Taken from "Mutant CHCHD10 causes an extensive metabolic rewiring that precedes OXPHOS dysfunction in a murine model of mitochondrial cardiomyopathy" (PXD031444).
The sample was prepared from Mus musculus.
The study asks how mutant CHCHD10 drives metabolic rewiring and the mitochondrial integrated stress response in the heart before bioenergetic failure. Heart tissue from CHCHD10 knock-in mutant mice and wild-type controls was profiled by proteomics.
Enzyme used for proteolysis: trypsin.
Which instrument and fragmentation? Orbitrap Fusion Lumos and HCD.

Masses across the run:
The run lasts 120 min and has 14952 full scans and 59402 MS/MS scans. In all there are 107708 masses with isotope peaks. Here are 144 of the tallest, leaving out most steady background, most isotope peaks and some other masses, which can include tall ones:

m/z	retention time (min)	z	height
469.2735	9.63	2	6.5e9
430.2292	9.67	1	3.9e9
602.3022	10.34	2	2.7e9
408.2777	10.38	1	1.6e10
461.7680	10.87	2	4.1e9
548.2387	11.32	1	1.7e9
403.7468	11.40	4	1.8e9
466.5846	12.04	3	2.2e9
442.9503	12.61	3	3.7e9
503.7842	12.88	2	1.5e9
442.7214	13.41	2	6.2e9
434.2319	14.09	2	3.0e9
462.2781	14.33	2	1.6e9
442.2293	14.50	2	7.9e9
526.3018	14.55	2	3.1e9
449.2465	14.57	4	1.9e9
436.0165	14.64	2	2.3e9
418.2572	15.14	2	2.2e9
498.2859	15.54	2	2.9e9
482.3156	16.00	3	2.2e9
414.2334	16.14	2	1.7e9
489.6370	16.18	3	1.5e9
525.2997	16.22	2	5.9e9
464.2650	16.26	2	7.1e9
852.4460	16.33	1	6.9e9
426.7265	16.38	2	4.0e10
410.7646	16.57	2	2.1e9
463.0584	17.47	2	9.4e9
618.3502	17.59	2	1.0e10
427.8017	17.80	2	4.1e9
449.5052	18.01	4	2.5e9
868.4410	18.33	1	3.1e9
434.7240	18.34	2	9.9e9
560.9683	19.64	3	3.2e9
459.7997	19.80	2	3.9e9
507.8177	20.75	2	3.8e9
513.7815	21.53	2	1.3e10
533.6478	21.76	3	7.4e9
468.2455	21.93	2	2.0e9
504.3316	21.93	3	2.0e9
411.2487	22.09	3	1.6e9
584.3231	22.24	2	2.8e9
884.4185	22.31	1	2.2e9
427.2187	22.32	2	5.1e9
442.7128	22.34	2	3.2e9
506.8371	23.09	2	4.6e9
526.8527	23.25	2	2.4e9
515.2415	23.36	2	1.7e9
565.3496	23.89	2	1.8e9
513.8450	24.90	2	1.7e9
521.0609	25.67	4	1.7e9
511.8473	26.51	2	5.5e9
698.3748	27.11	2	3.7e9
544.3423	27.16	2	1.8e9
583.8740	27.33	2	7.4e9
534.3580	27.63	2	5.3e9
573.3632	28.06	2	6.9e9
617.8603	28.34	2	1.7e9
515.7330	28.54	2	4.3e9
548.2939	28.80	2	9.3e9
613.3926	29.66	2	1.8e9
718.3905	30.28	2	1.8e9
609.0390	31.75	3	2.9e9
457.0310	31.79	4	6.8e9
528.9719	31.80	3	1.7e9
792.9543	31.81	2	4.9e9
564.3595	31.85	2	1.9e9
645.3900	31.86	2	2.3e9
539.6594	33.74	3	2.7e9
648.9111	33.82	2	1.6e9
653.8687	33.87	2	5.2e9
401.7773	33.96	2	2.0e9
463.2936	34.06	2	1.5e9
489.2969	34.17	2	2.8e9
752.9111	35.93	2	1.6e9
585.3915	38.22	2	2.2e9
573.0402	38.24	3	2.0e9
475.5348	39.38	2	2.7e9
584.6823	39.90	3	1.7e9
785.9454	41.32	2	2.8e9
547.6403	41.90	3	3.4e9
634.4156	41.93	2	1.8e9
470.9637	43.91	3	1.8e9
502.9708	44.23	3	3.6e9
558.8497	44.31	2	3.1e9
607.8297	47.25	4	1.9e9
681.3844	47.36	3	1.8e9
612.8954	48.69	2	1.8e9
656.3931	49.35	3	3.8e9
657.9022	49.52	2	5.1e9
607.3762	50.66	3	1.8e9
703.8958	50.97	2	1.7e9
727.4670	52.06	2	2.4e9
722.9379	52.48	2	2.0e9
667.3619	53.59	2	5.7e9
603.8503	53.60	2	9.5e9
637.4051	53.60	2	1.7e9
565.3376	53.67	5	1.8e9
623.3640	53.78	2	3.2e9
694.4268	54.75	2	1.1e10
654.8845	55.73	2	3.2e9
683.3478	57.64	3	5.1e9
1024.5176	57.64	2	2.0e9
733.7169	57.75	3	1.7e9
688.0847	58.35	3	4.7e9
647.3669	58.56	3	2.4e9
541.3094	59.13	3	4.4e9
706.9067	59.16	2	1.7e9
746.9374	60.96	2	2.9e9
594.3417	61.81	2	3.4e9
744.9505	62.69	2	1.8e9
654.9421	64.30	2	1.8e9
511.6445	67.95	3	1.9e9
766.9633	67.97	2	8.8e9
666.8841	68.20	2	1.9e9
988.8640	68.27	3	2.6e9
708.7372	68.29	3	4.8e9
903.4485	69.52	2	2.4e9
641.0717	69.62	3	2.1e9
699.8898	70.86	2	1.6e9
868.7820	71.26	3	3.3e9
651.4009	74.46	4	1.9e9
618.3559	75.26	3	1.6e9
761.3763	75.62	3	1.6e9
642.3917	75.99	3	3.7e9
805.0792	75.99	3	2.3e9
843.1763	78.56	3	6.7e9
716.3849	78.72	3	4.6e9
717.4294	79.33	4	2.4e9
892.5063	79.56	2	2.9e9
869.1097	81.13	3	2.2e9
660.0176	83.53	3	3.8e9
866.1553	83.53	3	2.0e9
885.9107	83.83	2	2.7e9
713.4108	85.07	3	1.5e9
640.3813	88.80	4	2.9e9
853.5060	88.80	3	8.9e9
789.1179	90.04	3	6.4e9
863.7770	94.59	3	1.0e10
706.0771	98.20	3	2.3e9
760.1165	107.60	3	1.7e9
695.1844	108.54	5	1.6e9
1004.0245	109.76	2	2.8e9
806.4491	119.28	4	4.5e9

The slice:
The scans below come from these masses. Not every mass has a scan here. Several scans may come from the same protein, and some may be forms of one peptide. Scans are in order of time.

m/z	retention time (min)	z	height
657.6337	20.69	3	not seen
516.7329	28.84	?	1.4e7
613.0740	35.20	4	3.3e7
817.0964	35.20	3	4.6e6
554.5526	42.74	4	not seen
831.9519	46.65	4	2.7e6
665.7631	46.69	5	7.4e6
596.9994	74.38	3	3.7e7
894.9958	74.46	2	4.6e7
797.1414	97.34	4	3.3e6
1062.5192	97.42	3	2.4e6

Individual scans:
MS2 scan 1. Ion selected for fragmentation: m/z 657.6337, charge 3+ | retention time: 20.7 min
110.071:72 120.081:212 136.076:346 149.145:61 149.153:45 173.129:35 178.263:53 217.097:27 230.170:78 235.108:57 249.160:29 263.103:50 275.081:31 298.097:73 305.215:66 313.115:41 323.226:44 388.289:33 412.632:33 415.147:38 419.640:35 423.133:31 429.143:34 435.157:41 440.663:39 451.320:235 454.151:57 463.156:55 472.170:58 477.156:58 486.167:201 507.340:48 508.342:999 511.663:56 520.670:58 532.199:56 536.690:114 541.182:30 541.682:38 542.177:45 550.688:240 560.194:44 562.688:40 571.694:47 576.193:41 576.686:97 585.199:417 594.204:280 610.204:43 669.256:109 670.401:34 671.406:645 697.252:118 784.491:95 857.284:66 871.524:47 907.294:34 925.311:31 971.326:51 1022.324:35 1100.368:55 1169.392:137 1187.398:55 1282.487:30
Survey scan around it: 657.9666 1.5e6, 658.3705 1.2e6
Match: FDC[Carbamidomethyl]HHC[Carbamidomethyl]NESLYGK[TMTpro], probability 0.99
Source protein: Four and a half LIM domains protein 2 (Fhl2, O70433)
Peak labels:
110.071 72 immonium H
120.081 212 immonium F
136.076 346 immonium Y
149.145 61 n/a
149.153 45 n/a
173.129 35 n/a
178.263 53 n/a
217.097 27 n/a
230.170 78 n/a
235.108 57 a2
249.160 29 n/a
263.103 50 b2
275.081 31 int. C[Carbamidomethyl]N
298.097 73 int. C[Carbamidomethyl]H
305.215 66 whole tag
313.115 41 n/a
323.226 44 n/a
388.289 33 n/a
412.632 33 n/a
415.147 38 n/a
419.640 35 n/a
423.133 31 b3
429.143 34 b6^2
435.157 41 int. C[Carbamidomethyl]HH
440.663 39 n/a
451.320 235 y1
454.151 57 n/a
463.156 55 n/a
472.170 58 n/a
477.156 58 n/a
486.167 201 b7^2
507.340 48 n/a
508.342 999 y2
511.663 56 n/a
520.670 58 n/a
532.199 56 a4
536.690 114 n/a
541.182 30 int. HC[Carbamidomethyl]NE
541.682 38 b8-H2O^2
542.177 45 b4-H2O
550.688 240 b8^2
560.194 44 b4
562.688 40 n/a
571.694 47 n/a
576.193 41 n/a
576.686 97 n/a
585.199 417 b9-H2O^2
594.204 280 b9^2
610.204 43 n/a
669.256 109 a5
670.401 34 n/a
671.406 645 y3
697.252 118 b5
784.491 95 y4
857.284 66 b6
871.524 47 y5
907.294 34 n/a
925.311 31 n/a
971.326 51 b7
1022.324 35 n/a
1100.368 55 b8
1169.392 137 b9-H2O
1187.398 55 b9
1282.487 30 n/a

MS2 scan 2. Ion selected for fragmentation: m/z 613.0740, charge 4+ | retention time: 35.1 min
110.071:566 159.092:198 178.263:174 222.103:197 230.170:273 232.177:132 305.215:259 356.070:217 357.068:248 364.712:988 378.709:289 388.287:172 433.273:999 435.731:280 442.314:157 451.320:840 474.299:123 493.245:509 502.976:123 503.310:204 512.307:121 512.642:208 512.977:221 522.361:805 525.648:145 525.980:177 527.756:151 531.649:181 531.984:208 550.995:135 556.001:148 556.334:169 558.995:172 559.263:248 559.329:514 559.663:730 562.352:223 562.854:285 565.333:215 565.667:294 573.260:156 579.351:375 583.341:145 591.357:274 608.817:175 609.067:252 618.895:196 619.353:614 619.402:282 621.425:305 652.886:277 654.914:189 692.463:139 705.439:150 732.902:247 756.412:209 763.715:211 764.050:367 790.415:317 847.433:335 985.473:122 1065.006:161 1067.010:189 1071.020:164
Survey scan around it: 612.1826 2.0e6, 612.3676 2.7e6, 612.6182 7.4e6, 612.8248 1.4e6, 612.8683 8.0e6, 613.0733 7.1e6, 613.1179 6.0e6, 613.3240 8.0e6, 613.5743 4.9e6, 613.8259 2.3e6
Match: [TMTpro]-QWHNDC[Carbamidomethyl]FNC[Carbamidomethyl]K[TMTpro]K[TMTpro], probability 0.99
Source protein: Four and a half LIM domains protein 2 (Fhl2, O70433)
Peak labels:
110.071 566 immonium H
159.092 198 immonium W
178.263 174 n/a
222.103 197 n/a
230.170 273 n/a
232.177 132 n/a
305.215 259 whole tag
356.070 217 n/a
357.068 248 n/a
364.712 988 n/a
378.709 289 b3^2
388.287 172 n/a
433.273 999 b1
435.731 280 b4^2
442.314 157 y2^2
451.320 840 y1
474.299 123 n/a
493.245 509 b5^2
502.976 123 n/a
503.310 204 n/a
512.307 121 n/a
512.642 208 n/a
512.977 221 n/a
522.361 805 n/a
525.648 145 n/a
525.980 177 n/a
527.756 151 n/a
531.649 181 n/a
531.984 208 n/a
550.995 135 n/a
556.001 148 n/a
556.334 169 n/a
558.995 172 n/a
559.263 248 n/a
559.329 514 n/a
559.663 730 n/a
562.352 223 n/a
562.854 285 n/a
565.333 215 n/a
565.667 294 n/a
573.260 156 b6^2
579.351 375 y4^2
583.341 145 n/a
591.357 274 a2
608.817 175 parent-NH3^4
609.067 252 parent-NH3^4 isotope
618.895 196 n/a
619.353 614 b2
619.402 282 n/a
621.425 305 n/a
652.886 277 y5^2
654.914 189 n/a
692.463 139 n/a
705.439 150 n/a
732.902 247 y6^2
756.412 209 b3
763.715 211 n/a
764.050 367 n/a
790.415 317 y7^2
847.433 335 y8^2
985.473 122 b5
1065.006 161 n/a
1067.010 189 n/a
1071.020 164 n/a

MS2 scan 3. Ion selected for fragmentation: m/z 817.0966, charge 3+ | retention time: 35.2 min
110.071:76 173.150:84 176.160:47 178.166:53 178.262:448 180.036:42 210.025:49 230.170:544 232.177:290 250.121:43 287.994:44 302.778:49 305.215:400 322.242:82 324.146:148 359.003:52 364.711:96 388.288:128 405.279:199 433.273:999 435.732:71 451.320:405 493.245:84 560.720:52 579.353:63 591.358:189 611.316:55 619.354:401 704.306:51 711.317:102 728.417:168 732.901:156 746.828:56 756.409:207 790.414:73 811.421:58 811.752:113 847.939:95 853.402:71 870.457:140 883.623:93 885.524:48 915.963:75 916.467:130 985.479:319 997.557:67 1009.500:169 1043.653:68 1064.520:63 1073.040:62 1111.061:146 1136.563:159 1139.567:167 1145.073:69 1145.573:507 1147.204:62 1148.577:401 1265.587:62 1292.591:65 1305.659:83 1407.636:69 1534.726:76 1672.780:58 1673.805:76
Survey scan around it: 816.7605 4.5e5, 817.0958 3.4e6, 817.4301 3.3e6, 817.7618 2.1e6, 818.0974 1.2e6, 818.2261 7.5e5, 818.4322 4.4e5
Same neutral mass as scan 2, in a different charge state and at about the same time. The peaks in common include scan 2's b3, b4^2, b5, b5^2, y1, y4^2, y6^2 and y7^2.
Match: [TMTpro]-QWHNDC[Carbamidomethyl]FNC[Carbamidomethyl]K[TMTpro]K[TMTpro], probability 0.99
Source protein: Four and a half LIM domains protein 2 (Fhl2, O70433)
Peak labels:
110.071 76 immonium H
173.150 84 n/a
176.160 47 n/a
178.166 53 n/a
178.262 448 n/a
180.036 42 n/a
210.025 49 n/a
230.170 544 n/a
232.177 290 n/a
250.121 43 n/a
287.994 44 n/a
302.778 49 n/a
305.215 400 whole tag
322.242 82 n/a
324.146 148 int. WH
359.003 52 n/a
364.711 96 n/a
388.288 128 n/a
405.279 199 a1
433.273 999 b1
435.732 71 b4^2
451.320 405 y1
493.245 84 b5^2
560.720 52 n/a
579.353 63 y4^2
591.358 189 a2
611.316 55 n/a
619.354 401 b2
704.306 51 n/a
711.317 102 n/a
728.417 168 a3
732.901 156 y6^2
746.828 56 n/a
756.409 207 b3
790.414 73 y7^2
811.421 58 parent-NH3^3
811.752 113 parent-NH3^3 isotope
847.939 95 n/a
853.402 71 n/a
870.457 140 b4
883.623 93 y2
885.524 48 n/a
915.963 75 y9^2
916.467 130 y9^2 isotope
985.479 319 b5
997.557 67 n/a
1009.500 169 n/a
1043.653 68 y3
1064.520 63 n/a
1073.040 62 n/a
1111.061 146 n/a
1136.563 159 n/a
1139.567 167 n/a
1145.073 69 n/a
1145.573 507 n/a
1147.204 62 n/a
1148.577 401 n/a
1265.587 62 n/a
1292.591 65 b7
1305.659 83 n/a
1407.636 69 n/a
1534.726 76 n/a
1672.780 58 n/a
1673.805 76 n/a

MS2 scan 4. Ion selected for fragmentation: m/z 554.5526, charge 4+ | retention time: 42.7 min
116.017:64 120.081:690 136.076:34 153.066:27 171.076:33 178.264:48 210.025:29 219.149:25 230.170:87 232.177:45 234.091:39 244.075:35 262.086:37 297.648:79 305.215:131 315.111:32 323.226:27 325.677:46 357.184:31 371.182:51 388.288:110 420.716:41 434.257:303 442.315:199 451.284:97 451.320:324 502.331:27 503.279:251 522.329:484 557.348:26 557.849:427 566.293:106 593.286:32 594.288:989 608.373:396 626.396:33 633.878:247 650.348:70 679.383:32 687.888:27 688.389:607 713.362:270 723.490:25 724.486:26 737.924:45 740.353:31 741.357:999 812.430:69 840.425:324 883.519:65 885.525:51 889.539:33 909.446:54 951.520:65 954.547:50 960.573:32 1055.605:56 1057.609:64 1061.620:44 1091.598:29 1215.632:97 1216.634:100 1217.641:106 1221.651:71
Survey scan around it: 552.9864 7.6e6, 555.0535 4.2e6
Match: [TMTpro]-EC[Carbamidomethyl]FVC[Carbamidomethyl]TAC[Carbamidomethyl]K[TMTpro]K[TMTpro], probability 0.99
Source protein: Four and a half LIM domains protein 2 (Fhl2, O70433)
Peak labels:
116.017 64 n/a
120.081 690 immonium F
136.076 34 n/a
153.066 27 n/a
171.076 33 n/a
178.264 48 n/a
210.025 29 n/a
219.149 25 n/a
230.170 87 n/a
232.177 45 n/a
234.091 39 int. C[Carbamidomethyl]T-CO
244.075 35 int. C[Carbamidomethyl]T-H2O
262.086 37 int. C[Carbamidomethyl]T
297.648 79 n/a
305.215 131 whole tag
315.111 32 n/a
323.226 27 n/a
325.677 46 n/a
357.184 31 n/a
371.182 51 n/a
388.288 110 n/a
420.716 41 n/a
434.257 303 b1
442.315 199 y2^2
451.284 97 n/a
451.320 324 y1
502.331 27 n/a
503.279 251 n/a
522.329 484 y3^2
557.348 26 n/a
557.849 427 y4^2
566.293 106 a2
593.286 32 n/a
594.288 989 b2
608.373 396 y5^2
626.396 33 n/a
633.878 247 n/a
650.348 70 n/a
679.383 32 y6-H2O^2
687.888 27 n/a
688.389 607 y6^2
713.362 270 a3
723.490 25 n/a
724.486 26 n/a
737.924 45 y7^2
740.353 31 n/a
741.357 999 b3
812.430 69 a4
840.425 324 b4
883.519 65 n/a
885.525 51 n/a
889.539 33 n/a
909.446 54 n/a
951.520 65 n/a
954.547 50 n/a
960.573 32 n/a
1055.605 56 n/a
1057.609 64 n/a
1061.620 44 n/a
1091.598 29 n/a
1215.632 97 n/a
1216.634 100 n/a
1217.641 106 n/a
1221.651 71 n/a

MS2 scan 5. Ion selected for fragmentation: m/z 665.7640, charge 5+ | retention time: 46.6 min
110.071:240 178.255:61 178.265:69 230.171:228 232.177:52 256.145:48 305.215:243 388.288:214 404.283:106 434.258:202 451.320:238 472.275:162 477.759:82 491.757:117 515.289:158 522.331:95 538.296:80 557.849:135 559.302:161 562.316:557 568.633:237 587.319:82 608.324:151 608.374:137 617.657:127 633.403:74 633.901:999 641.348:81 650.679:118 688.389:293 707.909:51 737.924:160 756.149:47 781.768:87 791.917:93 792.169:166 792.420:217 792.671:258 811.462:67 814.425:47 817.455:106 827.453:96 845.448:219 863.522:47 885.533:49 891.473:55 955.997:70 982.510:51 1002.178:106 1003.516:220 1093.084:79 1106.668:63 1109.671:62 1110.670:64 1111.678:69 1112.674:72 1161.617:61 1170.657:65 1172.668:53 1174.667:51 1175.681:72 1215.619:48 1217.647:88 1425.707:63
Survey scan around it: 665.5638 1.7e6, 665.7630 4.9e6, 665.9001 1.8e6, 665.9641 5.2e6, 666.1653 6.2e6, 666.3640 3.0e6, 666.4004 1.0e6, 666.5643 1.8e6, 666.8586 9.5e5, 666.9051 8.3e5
Against scan 4, this peptide measures about 1109.60 Da heavier. The peaks in common include that scan's b1, y1, y3^2, y4^2, y5^2, y6^2 and y7^2.
Match: [TMTpro]-EQPWHK[TMTpro]EC[Carbamidomethyl]FVC[Carbamidomethyl]TAC[Carbamidomethyl]K[TMTpro]K[TMTpro], probability 0.99
Source protein: Four and a half LIM domains protein 2 (Fhl2, O70433)
Peak labels:
110.071 240 immonium H
178.255 61 n/a
178.265 69 n/a
230.171 228 n/a
232.177 52 n/a
256.145 48 n/a
305.215 243 whole tag
388.288 214 n/a
404.283 106 n/a
434.258 202 b1
451.320 238 y1
472.275 162 b6^3
477.759 82 n/a
491.757 117 b5^2
515.289 158 b7^3
522.331 95 y3^2
538.296 80 n/a
557.849 135 y4^2
559.302 161 n/a
562.316 557 b2
568.633 237 b8^3
587.319 82 n/a
608.324 151 n/a
608.374 137 y5^2
617.657 127 b9^3
633.403 74 n/a
633.901 999 n/a
641.348 81 n/a
650.679 118 b10^3
688.389 293 y6^2
707.909 51 b6^2
737.924 160 y7^2
756.149 47 n/a
781.768 87 y11^3
791.917 93 n/a
792.169 166 n/a
792.420 217 n/a
792.671 258 n/a
811.462 67 y8^2
814.425 47 n/a
817.455 106 a4
827.453 96 y12^3
845.448 219 b4
863.522 47 n/a
885.533 49 n/a
891.473 55 y9^2
955.997 70 y10^2
982.510 51 b5
1002.178 106 n/a
1003.516 220 n/a
1093.084 79 n/a
1106.668 63 n/a
1109.671 62 n/a
1110.670 64 n/a
1111.678 69 n/a
1112.674 72 n/a
1161.617 61 n/a
1170.657 65 n/a
1172.668 53 n/a
1174.667 51 n/a
1175.681 72 n/a
1215.619 48 n/a
1217.647 88 n/a
1425.707 63 n/a

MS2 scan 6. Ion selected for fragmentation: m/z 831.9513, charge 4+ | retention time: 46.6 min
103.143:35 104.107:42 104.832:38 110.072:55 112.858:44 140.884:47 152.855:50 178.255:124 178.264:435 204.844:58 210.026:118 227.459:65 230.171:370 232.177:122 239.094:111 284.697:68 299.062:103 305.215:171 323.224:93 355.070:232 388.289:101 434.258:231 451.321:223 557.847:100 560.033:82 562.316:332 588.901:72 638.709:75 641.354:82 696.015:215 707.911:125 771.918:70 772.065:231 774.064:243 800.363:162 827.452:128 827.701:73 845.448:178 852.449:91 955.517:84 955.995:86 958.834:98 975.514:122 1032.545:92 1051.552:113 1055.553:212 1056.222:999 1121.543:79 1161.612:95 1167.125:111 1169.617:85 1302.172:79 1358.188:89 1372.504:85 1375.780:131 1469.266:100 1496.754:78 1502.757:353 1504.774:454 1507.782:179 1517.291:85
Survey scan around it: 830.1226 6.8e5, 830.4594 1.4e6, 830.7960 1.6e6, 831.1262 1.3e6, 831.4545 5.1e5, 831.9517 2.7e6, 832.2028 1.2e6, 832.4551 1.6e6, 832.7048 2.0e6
The same neutral mass as scan 5, in a different charge state and at about the same time. The peaks in common include that scan's b1, b2, b4, b6^2, y1, y4^2, y10^2 and y12^3.
Match: [TMTpro]-EQPWHK[TMTpro]EC[Carbamidomethyl]FVC[Carbamidomethyl]TAC[Carbamidomethyl]K[TMTpro]K[TMTpro], probability 0.99
Source protein: Four and a half LIM domains protein 2 (Fhl2, O70433)
Peak labels:
103.143 35 n/a
104.107 42 n/a
104.832 38 n/a
110.072 55 immonium H
112.858 44 n/a
140.884 47 n/a
152.855 50 n/a
178.255 124 n/a
178.264 435 n/a
204.844 58 n/a
210.026 118 n/a
227.459 65 n/a
230.171 370 n/a
232.177 122 n/a
239.094 111 n/a
284.697 68 n/a
299.062 103 n/a
305.215 171 whole tag
323.224 93 n/a
355.070 232 n/a
388.289 101 n/a
434.258 231 b1
451.321 223 y1
557.847 100 y4^2
560.033 82 n/a
562.316 332 b2
588.901 72 n/a
638.709 75 n/a
641.354 82 b3-H2O
696.015 215 n/a
707.911 125 b6^2
771.918 70 n/a
772.065 231 n/a
774.064 243 n/a
800.363 162 n/a
827.452 128 y12^3
827.701 73 parent-NH3^4
845.448 178 b4
852.449 91 b8^2
955.517 84 n/a
955.995 86 y10^2
958.834 98 b15^3
975.514 122 b10^2
1032.545 92 n/a
1051.552 113 n/a
1055.553 212 n/a
1056.222 999 n/a
1121.543 79 n/a
1161.612 95 n/a
1167.125 111 n/a
1169.617 85 n/a
1302.172 79 n/a
1358.188 89 n/a
1372.504 85 n/a
1375.780 131 y6
1469.266 100 n/a
1496.754 78 n/a
1502.757 353 n/a
1504.774 454 n/a
1507.782 179 n/a
1517.291 85 n/a

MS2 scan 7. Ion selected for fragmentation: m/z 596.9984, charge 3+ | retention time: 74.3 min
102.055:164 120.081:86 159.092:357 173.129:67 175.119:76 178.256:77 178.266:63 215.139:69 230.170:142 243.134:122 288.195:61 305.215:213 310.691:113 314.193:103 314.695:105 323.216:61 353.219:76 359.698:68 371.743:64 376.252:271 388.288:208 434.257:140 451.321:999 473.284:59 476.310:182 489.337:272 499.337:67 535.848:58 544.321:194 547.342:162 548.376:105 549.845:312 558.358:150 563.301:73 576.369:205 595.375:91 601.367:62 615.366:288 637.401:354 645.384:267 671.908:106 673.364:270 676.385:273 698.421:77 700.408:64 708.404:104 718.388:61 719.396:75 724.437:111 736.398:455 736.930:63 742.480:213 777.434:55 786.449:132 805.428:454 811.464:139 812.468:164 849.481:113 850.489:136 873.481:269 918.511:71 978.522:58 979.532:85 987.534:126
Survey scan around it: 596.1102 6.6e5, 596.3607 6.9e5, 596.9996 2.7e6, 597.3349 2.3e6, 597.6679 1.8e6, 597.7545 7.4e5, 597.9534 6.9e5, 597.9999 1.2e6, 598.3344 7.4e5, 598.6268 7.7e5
Match: [TMTpro]-ALSC[Carbamidomethyl]LESSWK[TMTpro], probability 0.99
Source protein: Murinoglobulin-1 (Mug1, P28665) (or a close relative)
Peak labels:
102.055 164 immonium E
120.081 86 n/a
159.092 357 immonium W
173.129 67 n/a
175.119 76 n/a
178.256 77 n/a
178.266 63 n/a
215.139 69 n/a
230.170 142 n/a
243.134 122 n/a
288.195 61 n/a
305.215 213 whole tag
310.691 113 y2-NH3^2
314.193 103 n/a
314.695 105 n/a
323.216 61 n/a
353.219 76 n/a
359.698 68 n/a
371.743 64 n/a
376.252 271 b1
388.288 208 n/a
434.257 140 n/a
451.321 999 y1
473.284 59 n/a
476.310 182 n/a
489.337 272 b2
499.337 67 n/a
535.848 58 n/a
544.321 194 n/a
547.342 162 n/a
548.376 105 a3
549.845 312 n/a
558.358 150 b3-H2O
563.301 73 n/a
576.369 205 b3
595.375 91 n/a
601.367 62 n/a
615.366 288 n/a
637.401 354 y2
645.384 267 n/a
671.908 106 n/a
673.364 270 n/a
676.385 273 n/a
698.421 77 n/a
700.408 64 n/a
708.404 104 a4
718.388 61 b4-H2O
719.396 75 n/a
724.437 111 y3
736.398 455 b4
736.930 63 n/a
742.480 213 n/a
777.434 55 n/a
786.449 132 n/a
805.428 454 n/a
811.464 139 y4
812.468 164 n/a
849.481 113 b5
850.489 136 n/a
873.481 269 n/a
918.511 71 n/a
978.522 58 b6
979.532 85 n/a
987.534 126 n/a

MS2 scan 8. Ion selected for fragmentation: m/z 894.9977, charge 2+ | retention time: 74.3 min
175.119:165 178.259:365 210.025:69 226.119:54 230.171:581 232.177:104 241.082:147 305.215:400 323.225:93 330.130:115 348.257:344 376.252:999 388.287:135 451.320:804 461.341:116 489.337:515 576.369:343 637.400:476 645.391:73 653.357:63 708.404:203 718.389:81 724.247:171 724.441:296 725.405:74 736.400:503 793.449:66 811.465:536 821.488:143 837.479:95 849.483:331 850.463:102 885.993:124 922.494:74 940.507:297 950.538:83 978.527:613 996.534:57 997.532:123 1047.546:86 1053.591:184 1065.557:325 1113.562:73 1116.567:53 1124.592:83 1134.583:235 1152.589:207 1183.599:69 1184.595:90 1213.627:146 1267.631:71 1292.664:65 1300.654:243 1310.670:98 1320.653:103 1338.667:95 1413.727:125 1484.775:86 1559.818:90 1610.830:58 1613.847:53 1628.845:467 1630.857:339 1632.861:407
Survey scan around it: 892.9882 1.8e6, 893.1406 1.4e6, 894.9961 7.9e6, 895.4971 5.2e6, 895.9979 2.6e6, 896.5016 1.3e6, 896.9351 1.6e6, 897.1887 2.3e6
Same neutral mass as scan 7, in a different charge state and at about the same time. Recurring here: scan 7's b2, b3, b4, b5, b6, y1, y2 and y4.
Match: [TMTpro]-ALSC[Carbamidomethyl]LESSWK[TMTpro], probability 0.99
Source protein: Murinoglobulin-1 (Mug1, P28665) (or a close relative)
Peak labels:
175.119 165 n/a
178.259 365 n/a
210.025 69 n/a
226.119 54 n/a
230.171 581 n/a
232.177 104 n/a
241.082 147 n/a
305.215 400 whole tag
323.225 93 n/a
330.130 115 n/a
348.257 344 a1
376.252 999 b1
388.287 135 n/a
451.320 804 y1
461.341 116 a2
489.337 515 b2
576.369 343 b3
637.400 476 y2
645.391 73 n/a
653.357 63 n/a
708.404 203 a4
718.389 81 b4-H2O
724.247 171 n/a
724.441 296 n/a
725.405 74 n/a
736.400 503 b4
793.449 66 y4-H2O
811.465 536 y4
821.488 143 a5
837.479 95 n/a
849.483 331 b5
850.463 102 n/a
885.993 124 parent-H2O^2
922.494 74 y5-H2O
940.507 297 y5
950.538 83 n/a
978.527 613 b6
996.534 57 n/a
997.532 123 n/a
1047.546 86 b7-H2O
1053.591 184 y6
1065.557 325 b7
1113.562 73 n/a
1116.567 53 n/a
1124.592 83 a8
1134.583 235 b8-H2O
1152.589 207 b8
1183.599 69 n/a
1184.595 90 n/a
1213.627 146 y7
1267.631 71 n/a
1292.664 65 n/a
1300.654 243 y8
1310.670 98 a9
1320.653 103 b9-H2O
1338.667 95 b9
1413.727 125 y9
1484.775 86 n/a
1559.818 90 n/a
1610.830 58 n/a
1613.847 53 n/a
1628.845 467 n/a
1630.857 339 n/a
1632.861 407 n/a

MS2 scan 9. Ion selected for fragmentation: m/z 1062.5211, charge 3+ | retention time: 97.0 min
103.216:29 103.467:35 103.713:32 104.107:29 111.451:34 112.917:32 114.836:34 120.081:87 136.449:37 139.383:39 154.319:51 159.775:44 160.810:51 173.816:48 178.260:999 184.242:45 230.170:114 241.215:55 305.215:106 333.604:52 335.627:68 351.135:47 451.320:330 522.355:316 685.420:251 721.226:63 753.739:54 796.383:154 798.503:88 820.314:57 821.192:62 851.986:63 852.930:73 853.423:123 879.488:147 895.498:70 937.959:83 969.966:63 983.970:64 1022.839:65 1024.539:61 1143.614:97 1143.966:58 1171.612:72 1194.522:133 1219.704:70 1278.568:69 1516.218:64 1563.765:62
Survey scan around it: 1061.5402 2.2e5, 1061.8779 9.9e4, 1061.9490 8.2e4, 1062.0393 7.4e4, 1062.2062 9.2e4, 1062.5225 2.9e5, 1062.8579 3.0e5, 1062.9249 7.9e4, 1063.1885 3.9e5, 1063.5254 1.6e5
Match: [TMTpro]-FTARDEFPYC[Carbamidomethyl]LTC[Carbamidomethyl]FC[Carbamidomethyl]DLYAK[TMTpro], probability 0.90
Source protein: Four and a half LIM domains protein 2 (Fhl2, O70433)
Peak labels:
103.216 29 n/a
103.467 35 n/a
103.713 32 n/a
104.107 29 n/a
111.451 34 n/a
112.917 32 n/a
114.836 34 n/a
120.081 87 immonium F
136.449 37 n/a
139.383 39 n/a
154.319 51 n/a
159.775 44 n/a
160.810 51 n/a
173.816 48 n/a
178.260 999 n/a
184.242 45 n/a
230.170 114 n/a
241.215 55 n/a
305.215 106 whole tag
333.604 52 n/a
335.627 68 n/a
351.135 47 n/a
451.320 330 y1
522.355 316 y2
685.420 251 y3
721.226 63 n/a
753.739 54 n/a
796.383 154 b10^2
798.503 88 y4
820.314 57 n/a
821.192 62 n/a
851.986 63 n/a
852.930 73 b11^2
853.423 123 n/a
879.488 147 n/a
895.498 70 b5
937.959 83 n/a
969.966 63 n/a
983.970 64 n/a
1022.839 65 n/a
1024.539 61 b6
1143.614 97 a7
1143.966 58 n/a
1171.612 72 b7
1194.522 133 b16^2
1219.704 70 n/a
1278.568 69 n/a
1516.218 64 n/a
1563.765 62 n/a

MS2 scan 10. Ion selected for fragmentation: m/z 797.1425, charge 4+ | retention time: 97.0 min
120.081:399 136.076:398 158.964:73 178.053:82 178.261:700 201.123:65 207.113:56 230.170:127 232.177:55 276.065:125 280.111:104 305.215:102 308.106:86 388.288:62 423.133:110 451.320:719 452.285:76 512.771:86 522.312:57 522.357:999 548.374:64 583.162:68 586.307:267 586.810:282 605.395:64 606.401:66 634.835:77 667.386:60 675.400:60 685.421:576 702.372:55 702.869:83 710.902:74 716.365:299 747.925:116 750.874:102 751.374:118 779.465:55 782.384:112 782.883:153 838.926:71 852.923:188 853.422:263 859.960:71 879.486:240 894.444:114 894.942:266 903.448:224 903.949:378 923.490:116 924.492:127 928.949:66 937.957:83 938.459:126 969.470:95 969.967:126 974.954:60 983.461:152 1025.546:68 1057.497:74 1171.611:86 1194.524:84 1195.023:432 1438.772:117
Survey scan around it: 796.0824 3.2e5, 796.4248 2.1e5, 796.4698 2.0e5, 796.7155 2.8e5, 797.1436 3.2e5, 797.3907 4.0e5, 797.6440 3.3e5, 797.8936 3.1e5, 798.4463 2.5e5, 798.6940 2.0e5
Same neutral mass as scan 9, at another charge and at about the same time. Recurring here: scan 9's b7, b11^2, b16^2, y1, y2 and y3.
Match: [TMTpro]-FTARDEFPYC[Carbamidomethyl]LTC[Carbamidomethyl]FC[Carbamidomethyl]DLYAK[TMTpro], probability 0.99
Source protein: Four and a half LIM domains protein 2 (Fhl2, O70433)
Peak labels:
120.081 399 immonium F
136.076 398 immonium Y
158.964 73 n/a
178.053 82 n/a
178.261 700 n/a
201.123 65 n/a
207.113 56 n/a
230.170 127 n/a
232.177 55 n/a
276.065 125 int. C[Carbamidomethyl]D
280.111 104 int. C[Carbamidomethyl]F-CO
305.215 102 whole tag
308.106 86 int. C[Carbamidomethyl]F
388.288 62 n/a
423.133 110 int. FC[Carbamidomethyl]D
451.320 719 y1
452.285 76 b1
512.771 86 b6^2
522.312 57 n/a
522.357 999 y2
548.374 64 n/a
583.162 68 int. C[Carbamidomethyl]FC[Carbamidomethyl]D
586.307 267 b7^2
586.810 282 b7^2 isotope
605.395 64 n/a
606.401 66 n/a
634.835 77 b8^2
667.386 60 n/a
675.400 60 n/a
685.421 576 y3
702.372 55 n/a
702.869 83 n/a
710.902 74 n/a
716.365 299 b9^2
747.925 116 n/a
750.874 102 n/a
751.374 118 n/a
779.465 55 n/a
782.384 112 n/a
782.883 153 n/a
838.926 71 n/a
852.923 188 b11^2
853.422 263 b11^2 isotope
859.960 71 n/a
879.486 240 n/a
894.444 114 b12-H2O^2
894.942 266 b12-NH3^2
903.448 224 b12^2
903.949 378 b12^2 isotope
923.490 116 n/a
924.492 127 n/a
928.949 66 n/a
937.957 83 n/a
938.459 126 n/a
969.470 95 n/a
969.967 126 n/a
974.954 60 b13-NH3^2
983.461 152 b13^2
1025.546 68 n/a
1057.497 74 n/a
1171.611 86 b7
1194.524 84 b16^2
1195.023 432 y16-NH3^2
1438.772 117 n/a

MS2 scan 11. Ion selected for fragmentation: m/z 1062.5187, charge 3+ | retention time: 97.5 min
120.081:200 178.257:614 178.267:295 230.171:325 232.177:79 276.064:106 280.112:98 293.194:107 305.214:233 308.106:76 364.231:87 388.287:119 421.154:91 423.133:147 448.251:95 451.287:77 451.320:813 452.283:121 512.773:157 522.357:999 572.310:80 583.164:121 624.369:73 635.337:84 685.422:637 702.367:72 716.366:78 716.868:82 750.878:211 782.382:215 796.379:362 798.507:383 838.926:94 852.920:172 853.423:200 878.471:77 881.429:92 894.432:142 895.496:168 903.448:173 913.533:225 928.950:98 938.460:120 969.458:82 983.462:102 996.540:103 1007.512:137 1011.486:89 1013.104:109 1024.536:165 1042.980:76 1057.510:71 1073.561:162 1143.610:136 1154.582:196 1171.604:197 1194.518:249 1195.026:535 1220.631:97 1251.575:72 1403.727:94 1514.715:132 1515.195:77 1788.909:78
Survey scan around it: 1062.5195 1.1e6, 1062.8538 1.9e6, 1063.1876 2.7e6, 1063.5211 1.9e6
Same neutral mass as scan 10, in a different charge state. The peaks in common include scan 10's b9^2, b11^2, b12^2, b13^2, b16^2, y1, y2 and y3.
Match: [TMTpro]-FTARDEFPYC[Carbamidomethyl]LTC[Carbamidomethyl]FC[Carbamidomethyl]DLYAK[TMTpro], probability 0.99
Source protein: Four and a half LIM domains protein 2 (Fhl2, O70433)
Peak labels:
120.081 200 immonium F
178.257 614 n/a
178.267 295 n/a
230.171 325 n/a
232.177 79 n/a
276.064 106 int. C[Carbamidomethyl]D
280.112 98 int. C[Carbamidomethyl]F-CO
293.194 107 n/a
305.214 233 whole tag
308.106 76 int. C[Carbamidomethyl]F
364.231 87 n/a
388.287 119 n/a
421.154 91 int. PYC[Carbamidomethyl]
423.133 147 int. FC[Carbamidomethyl]D
448.251 95 b5^2
451.287 77 n/a
451.320 813 y1
452.283 121 b1
512.773 157 b6^2
522.357 999 y2
572.310 80 n/a
583.164 121 int. C[Carbamidomethyl]FC[Carbamidomethyl]D
624.369 73 b3
635.337 84 n/a
685.422 637 y3
702.367 72 n/a
716.366 78 b9^2
716.868 82 b9^2 isotope
750.878 211 n/a
782.382 215 n/a
796.379 362 b10^2
798.507 383 y4
838.926 94 n/a
852.920 172 b11^2
853.423 200 b11^2 isotope
878.471 77 b5-NH3
881.429 92 n/a
894.432 142 n/a
895.496 168 b5
903.448 173 b12^2
913.533 225 y5
928.950 98 n/a
938.460 120 n/a
969.458 82 n/a
983.462 102 b13^2
996.540 103 a6
1007.512 137 b6-NH3
1011.486 89 n/a
1013.104 109 n/a
1024.536 165 b6
1042.980 76 n/a
1057.510 71 n/a
1073.561 162 y6
1143.610 136 a7
1154.582 196 b7-NH3
1171.604 197 b7
1194.518 249 b16^2
1195.026 535 y16-NH3^2
1220.631 97 y7
1251.575 72 n/a
1403.727 94 n/a
1514.715 132 n/a
1515.195 77 n/a
1788.909 78 n/a

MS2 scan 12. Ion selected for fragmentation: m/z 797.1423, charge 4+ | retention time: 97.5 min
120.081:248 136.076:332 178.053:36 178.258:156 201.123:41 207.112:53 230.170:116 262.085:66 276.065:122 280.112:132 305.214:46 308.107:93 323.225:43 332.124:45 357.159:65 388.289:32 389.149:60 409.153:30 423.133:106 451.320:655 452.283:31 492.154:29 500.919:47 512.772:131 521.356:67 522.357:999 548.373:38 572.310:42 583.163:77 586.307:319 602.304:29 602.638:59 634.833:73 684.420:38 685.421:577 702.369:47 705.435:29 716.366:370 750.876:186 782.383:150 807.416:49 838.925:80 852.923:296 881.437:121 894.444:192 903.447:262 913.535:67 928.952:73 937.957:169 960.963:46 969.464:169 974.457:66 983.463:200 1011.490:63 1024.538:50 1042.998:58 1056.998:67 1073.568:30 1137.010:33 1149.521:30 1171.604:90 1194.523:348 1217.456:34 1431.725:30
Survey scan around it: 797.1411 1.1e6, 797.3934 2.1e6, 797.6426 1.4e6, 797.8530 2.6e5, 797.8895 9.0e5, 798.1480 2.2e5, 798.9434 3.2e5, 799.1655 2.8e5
The same precursor as scan 10. The peaks in common include scan 10's b9^2, b11^2, b12^2, b13^2, b16^2, y1, y2 and y3.
Match: [TMTpro]-FTARDEFPYC[Carbamidomethyl]LTC[Carbamidomethyl]FC[Carbamidomethyl]DLYAK[TMTpro], probability 0.99
Source protein: Four and a half LIM domains protein 2 (Fhl2, O70433)
Peak labels:
120.081 248 immonium F
136.076 332 immonium Y
178.053 36 n/a
178.258 156 n/a
201.123 41 n/a
207.112 53 n/a
230.170 116 n/a
262.085 66 int. TC[Carbamidomethyl]
276.065 122 int. C[Carbamidomethyl]D
280.112 132 int. C[Carbamidomethyl]F-CO
305.214 46 whole tag
308.107 93 int. C[Carbamidomethyl]F
323.225 43 n/a
332.124 45 n/a
357.159 65 n/a
388.289 32 n/a
389.149 60 int. C[Carbamidomethyl]DL
409.153 30 int. TC[Carbamidomethyl]F
423.133 106 int. FC[Carbamidomethyl]D
451.320 655 y1
452.283 31 b1
492.154 29 n/a
500.919 47 n/a
512.772 131 b6^2
521.356 67 n/a
522.357 999 y2
548.373 38 n/a
572.310 42 n/a
583.163 77 int. C[Carbamidomethyl]FC[Carbamidomethyl]D
586.307 319 b7^2
602.304 29 y7-NH3^2
602.638 59 n/a
634.833 73 b8^2
684.420 38 n/a
685.421 577 y3
702.369 47 n/a
705.435 29 n/a
716.366 370 b9^2
750.876 186 n/a
782.383 150 n/a
807.416 49 n/a
838.925 80 n/a
852.923 296 b11^2
881.437 121 n/a
894.444 192 b12-H2O^2
903.447 262 b12^2
913.535 67 y5
928.952 73 n/a
937.957 169 n/a
960.963 46 n/a
969.464 169 n/a
974.457 66 b13-H2O^2
983.463 200 b13^2
1011.490 63 n/a
1024.538 50 b6
1042.998 58 n/a
1056.998 67 b14^2
1073.568 30 y6
1137.010 33 b15^2
1149.521 30 n/a
1171.604 90 b7
1194.523 348 b16^2
1217.456 34 n/a
1431.725 30 b9

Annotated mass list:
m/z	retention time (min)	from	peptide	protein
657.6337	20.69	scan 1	FDC[Carbamidomethyl]HHC[Carbamidomethyl]NESLYGK[TMTpro]	Fhl2
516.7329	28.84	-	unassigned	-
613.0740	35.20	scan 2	[TMTpro]-QWHNDC[Carbamidomethyl]FNC[Carbamidomethyl]K[TMTpro]K[TMTpro]	Fhl2
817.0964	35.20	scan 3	[TMTpro]-QWHNDC[Carbamidomethyl]FNC[Carbamidomethyl]K[TMTpro]K[TMTpro]	Fhl2
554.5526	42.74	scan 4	[TMTpro]-EC[Carbamidomethyl]FVC[Carbamidomethyl]TAC[Carbamidomethyl]K[TMTpro]K[TMTpro]	Fhl2
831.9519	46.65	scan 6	[TMTpro]-EQPWHK[TMTpro]EC[Carbamidomethyl]FVC[Carbamidomethyl]TAC[Carbamidomethyl]K[TMTpro]K[TMTpro]	Fhl2
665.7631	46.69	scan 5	[TMTpro]-EQPWHK[TMTpro]EC[Carbamidomethyl]FVC[Carbamidomethyl]TAC[Carbamidomethyl]K[TMTpro]K[TMTpro]	Fhl2
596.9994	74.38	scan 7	[TMTpro]-ALSC[Carbamidomethyl]LESSWK[TMTpro]	Mug1 (or a close relative)
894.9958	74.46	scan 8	[TMTpro]-ALSC[Carbamidomethyl]LESSWK[TMTpro]	Mug1 (or a close relative)
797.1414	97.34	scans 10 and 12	[TMTpro]-FTARDEFPYC[Carbamidomethyl]LTC[Carbamidomethyl]FC[Carbamidomethyl]DLYAK[TMTpro]	Fhl2
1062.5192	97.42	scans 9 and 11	[TMTpro]-FTARDEFPYC[Carbamidomethyl]LTC[Carbamidomethyl]FC[Carbamidomethyl]DLYAK[TMTpro]	Fhl2

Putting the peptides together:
- Scans 1, 2, 3, 4, 5, 6, 9, 10, 11 and 12: 5 peptides of Four and a half LIM domains protein 2 (Fhl2, O70433). These scans cover residues 5-17, 178-193, 200-219 and 243-253 of its 279 residues.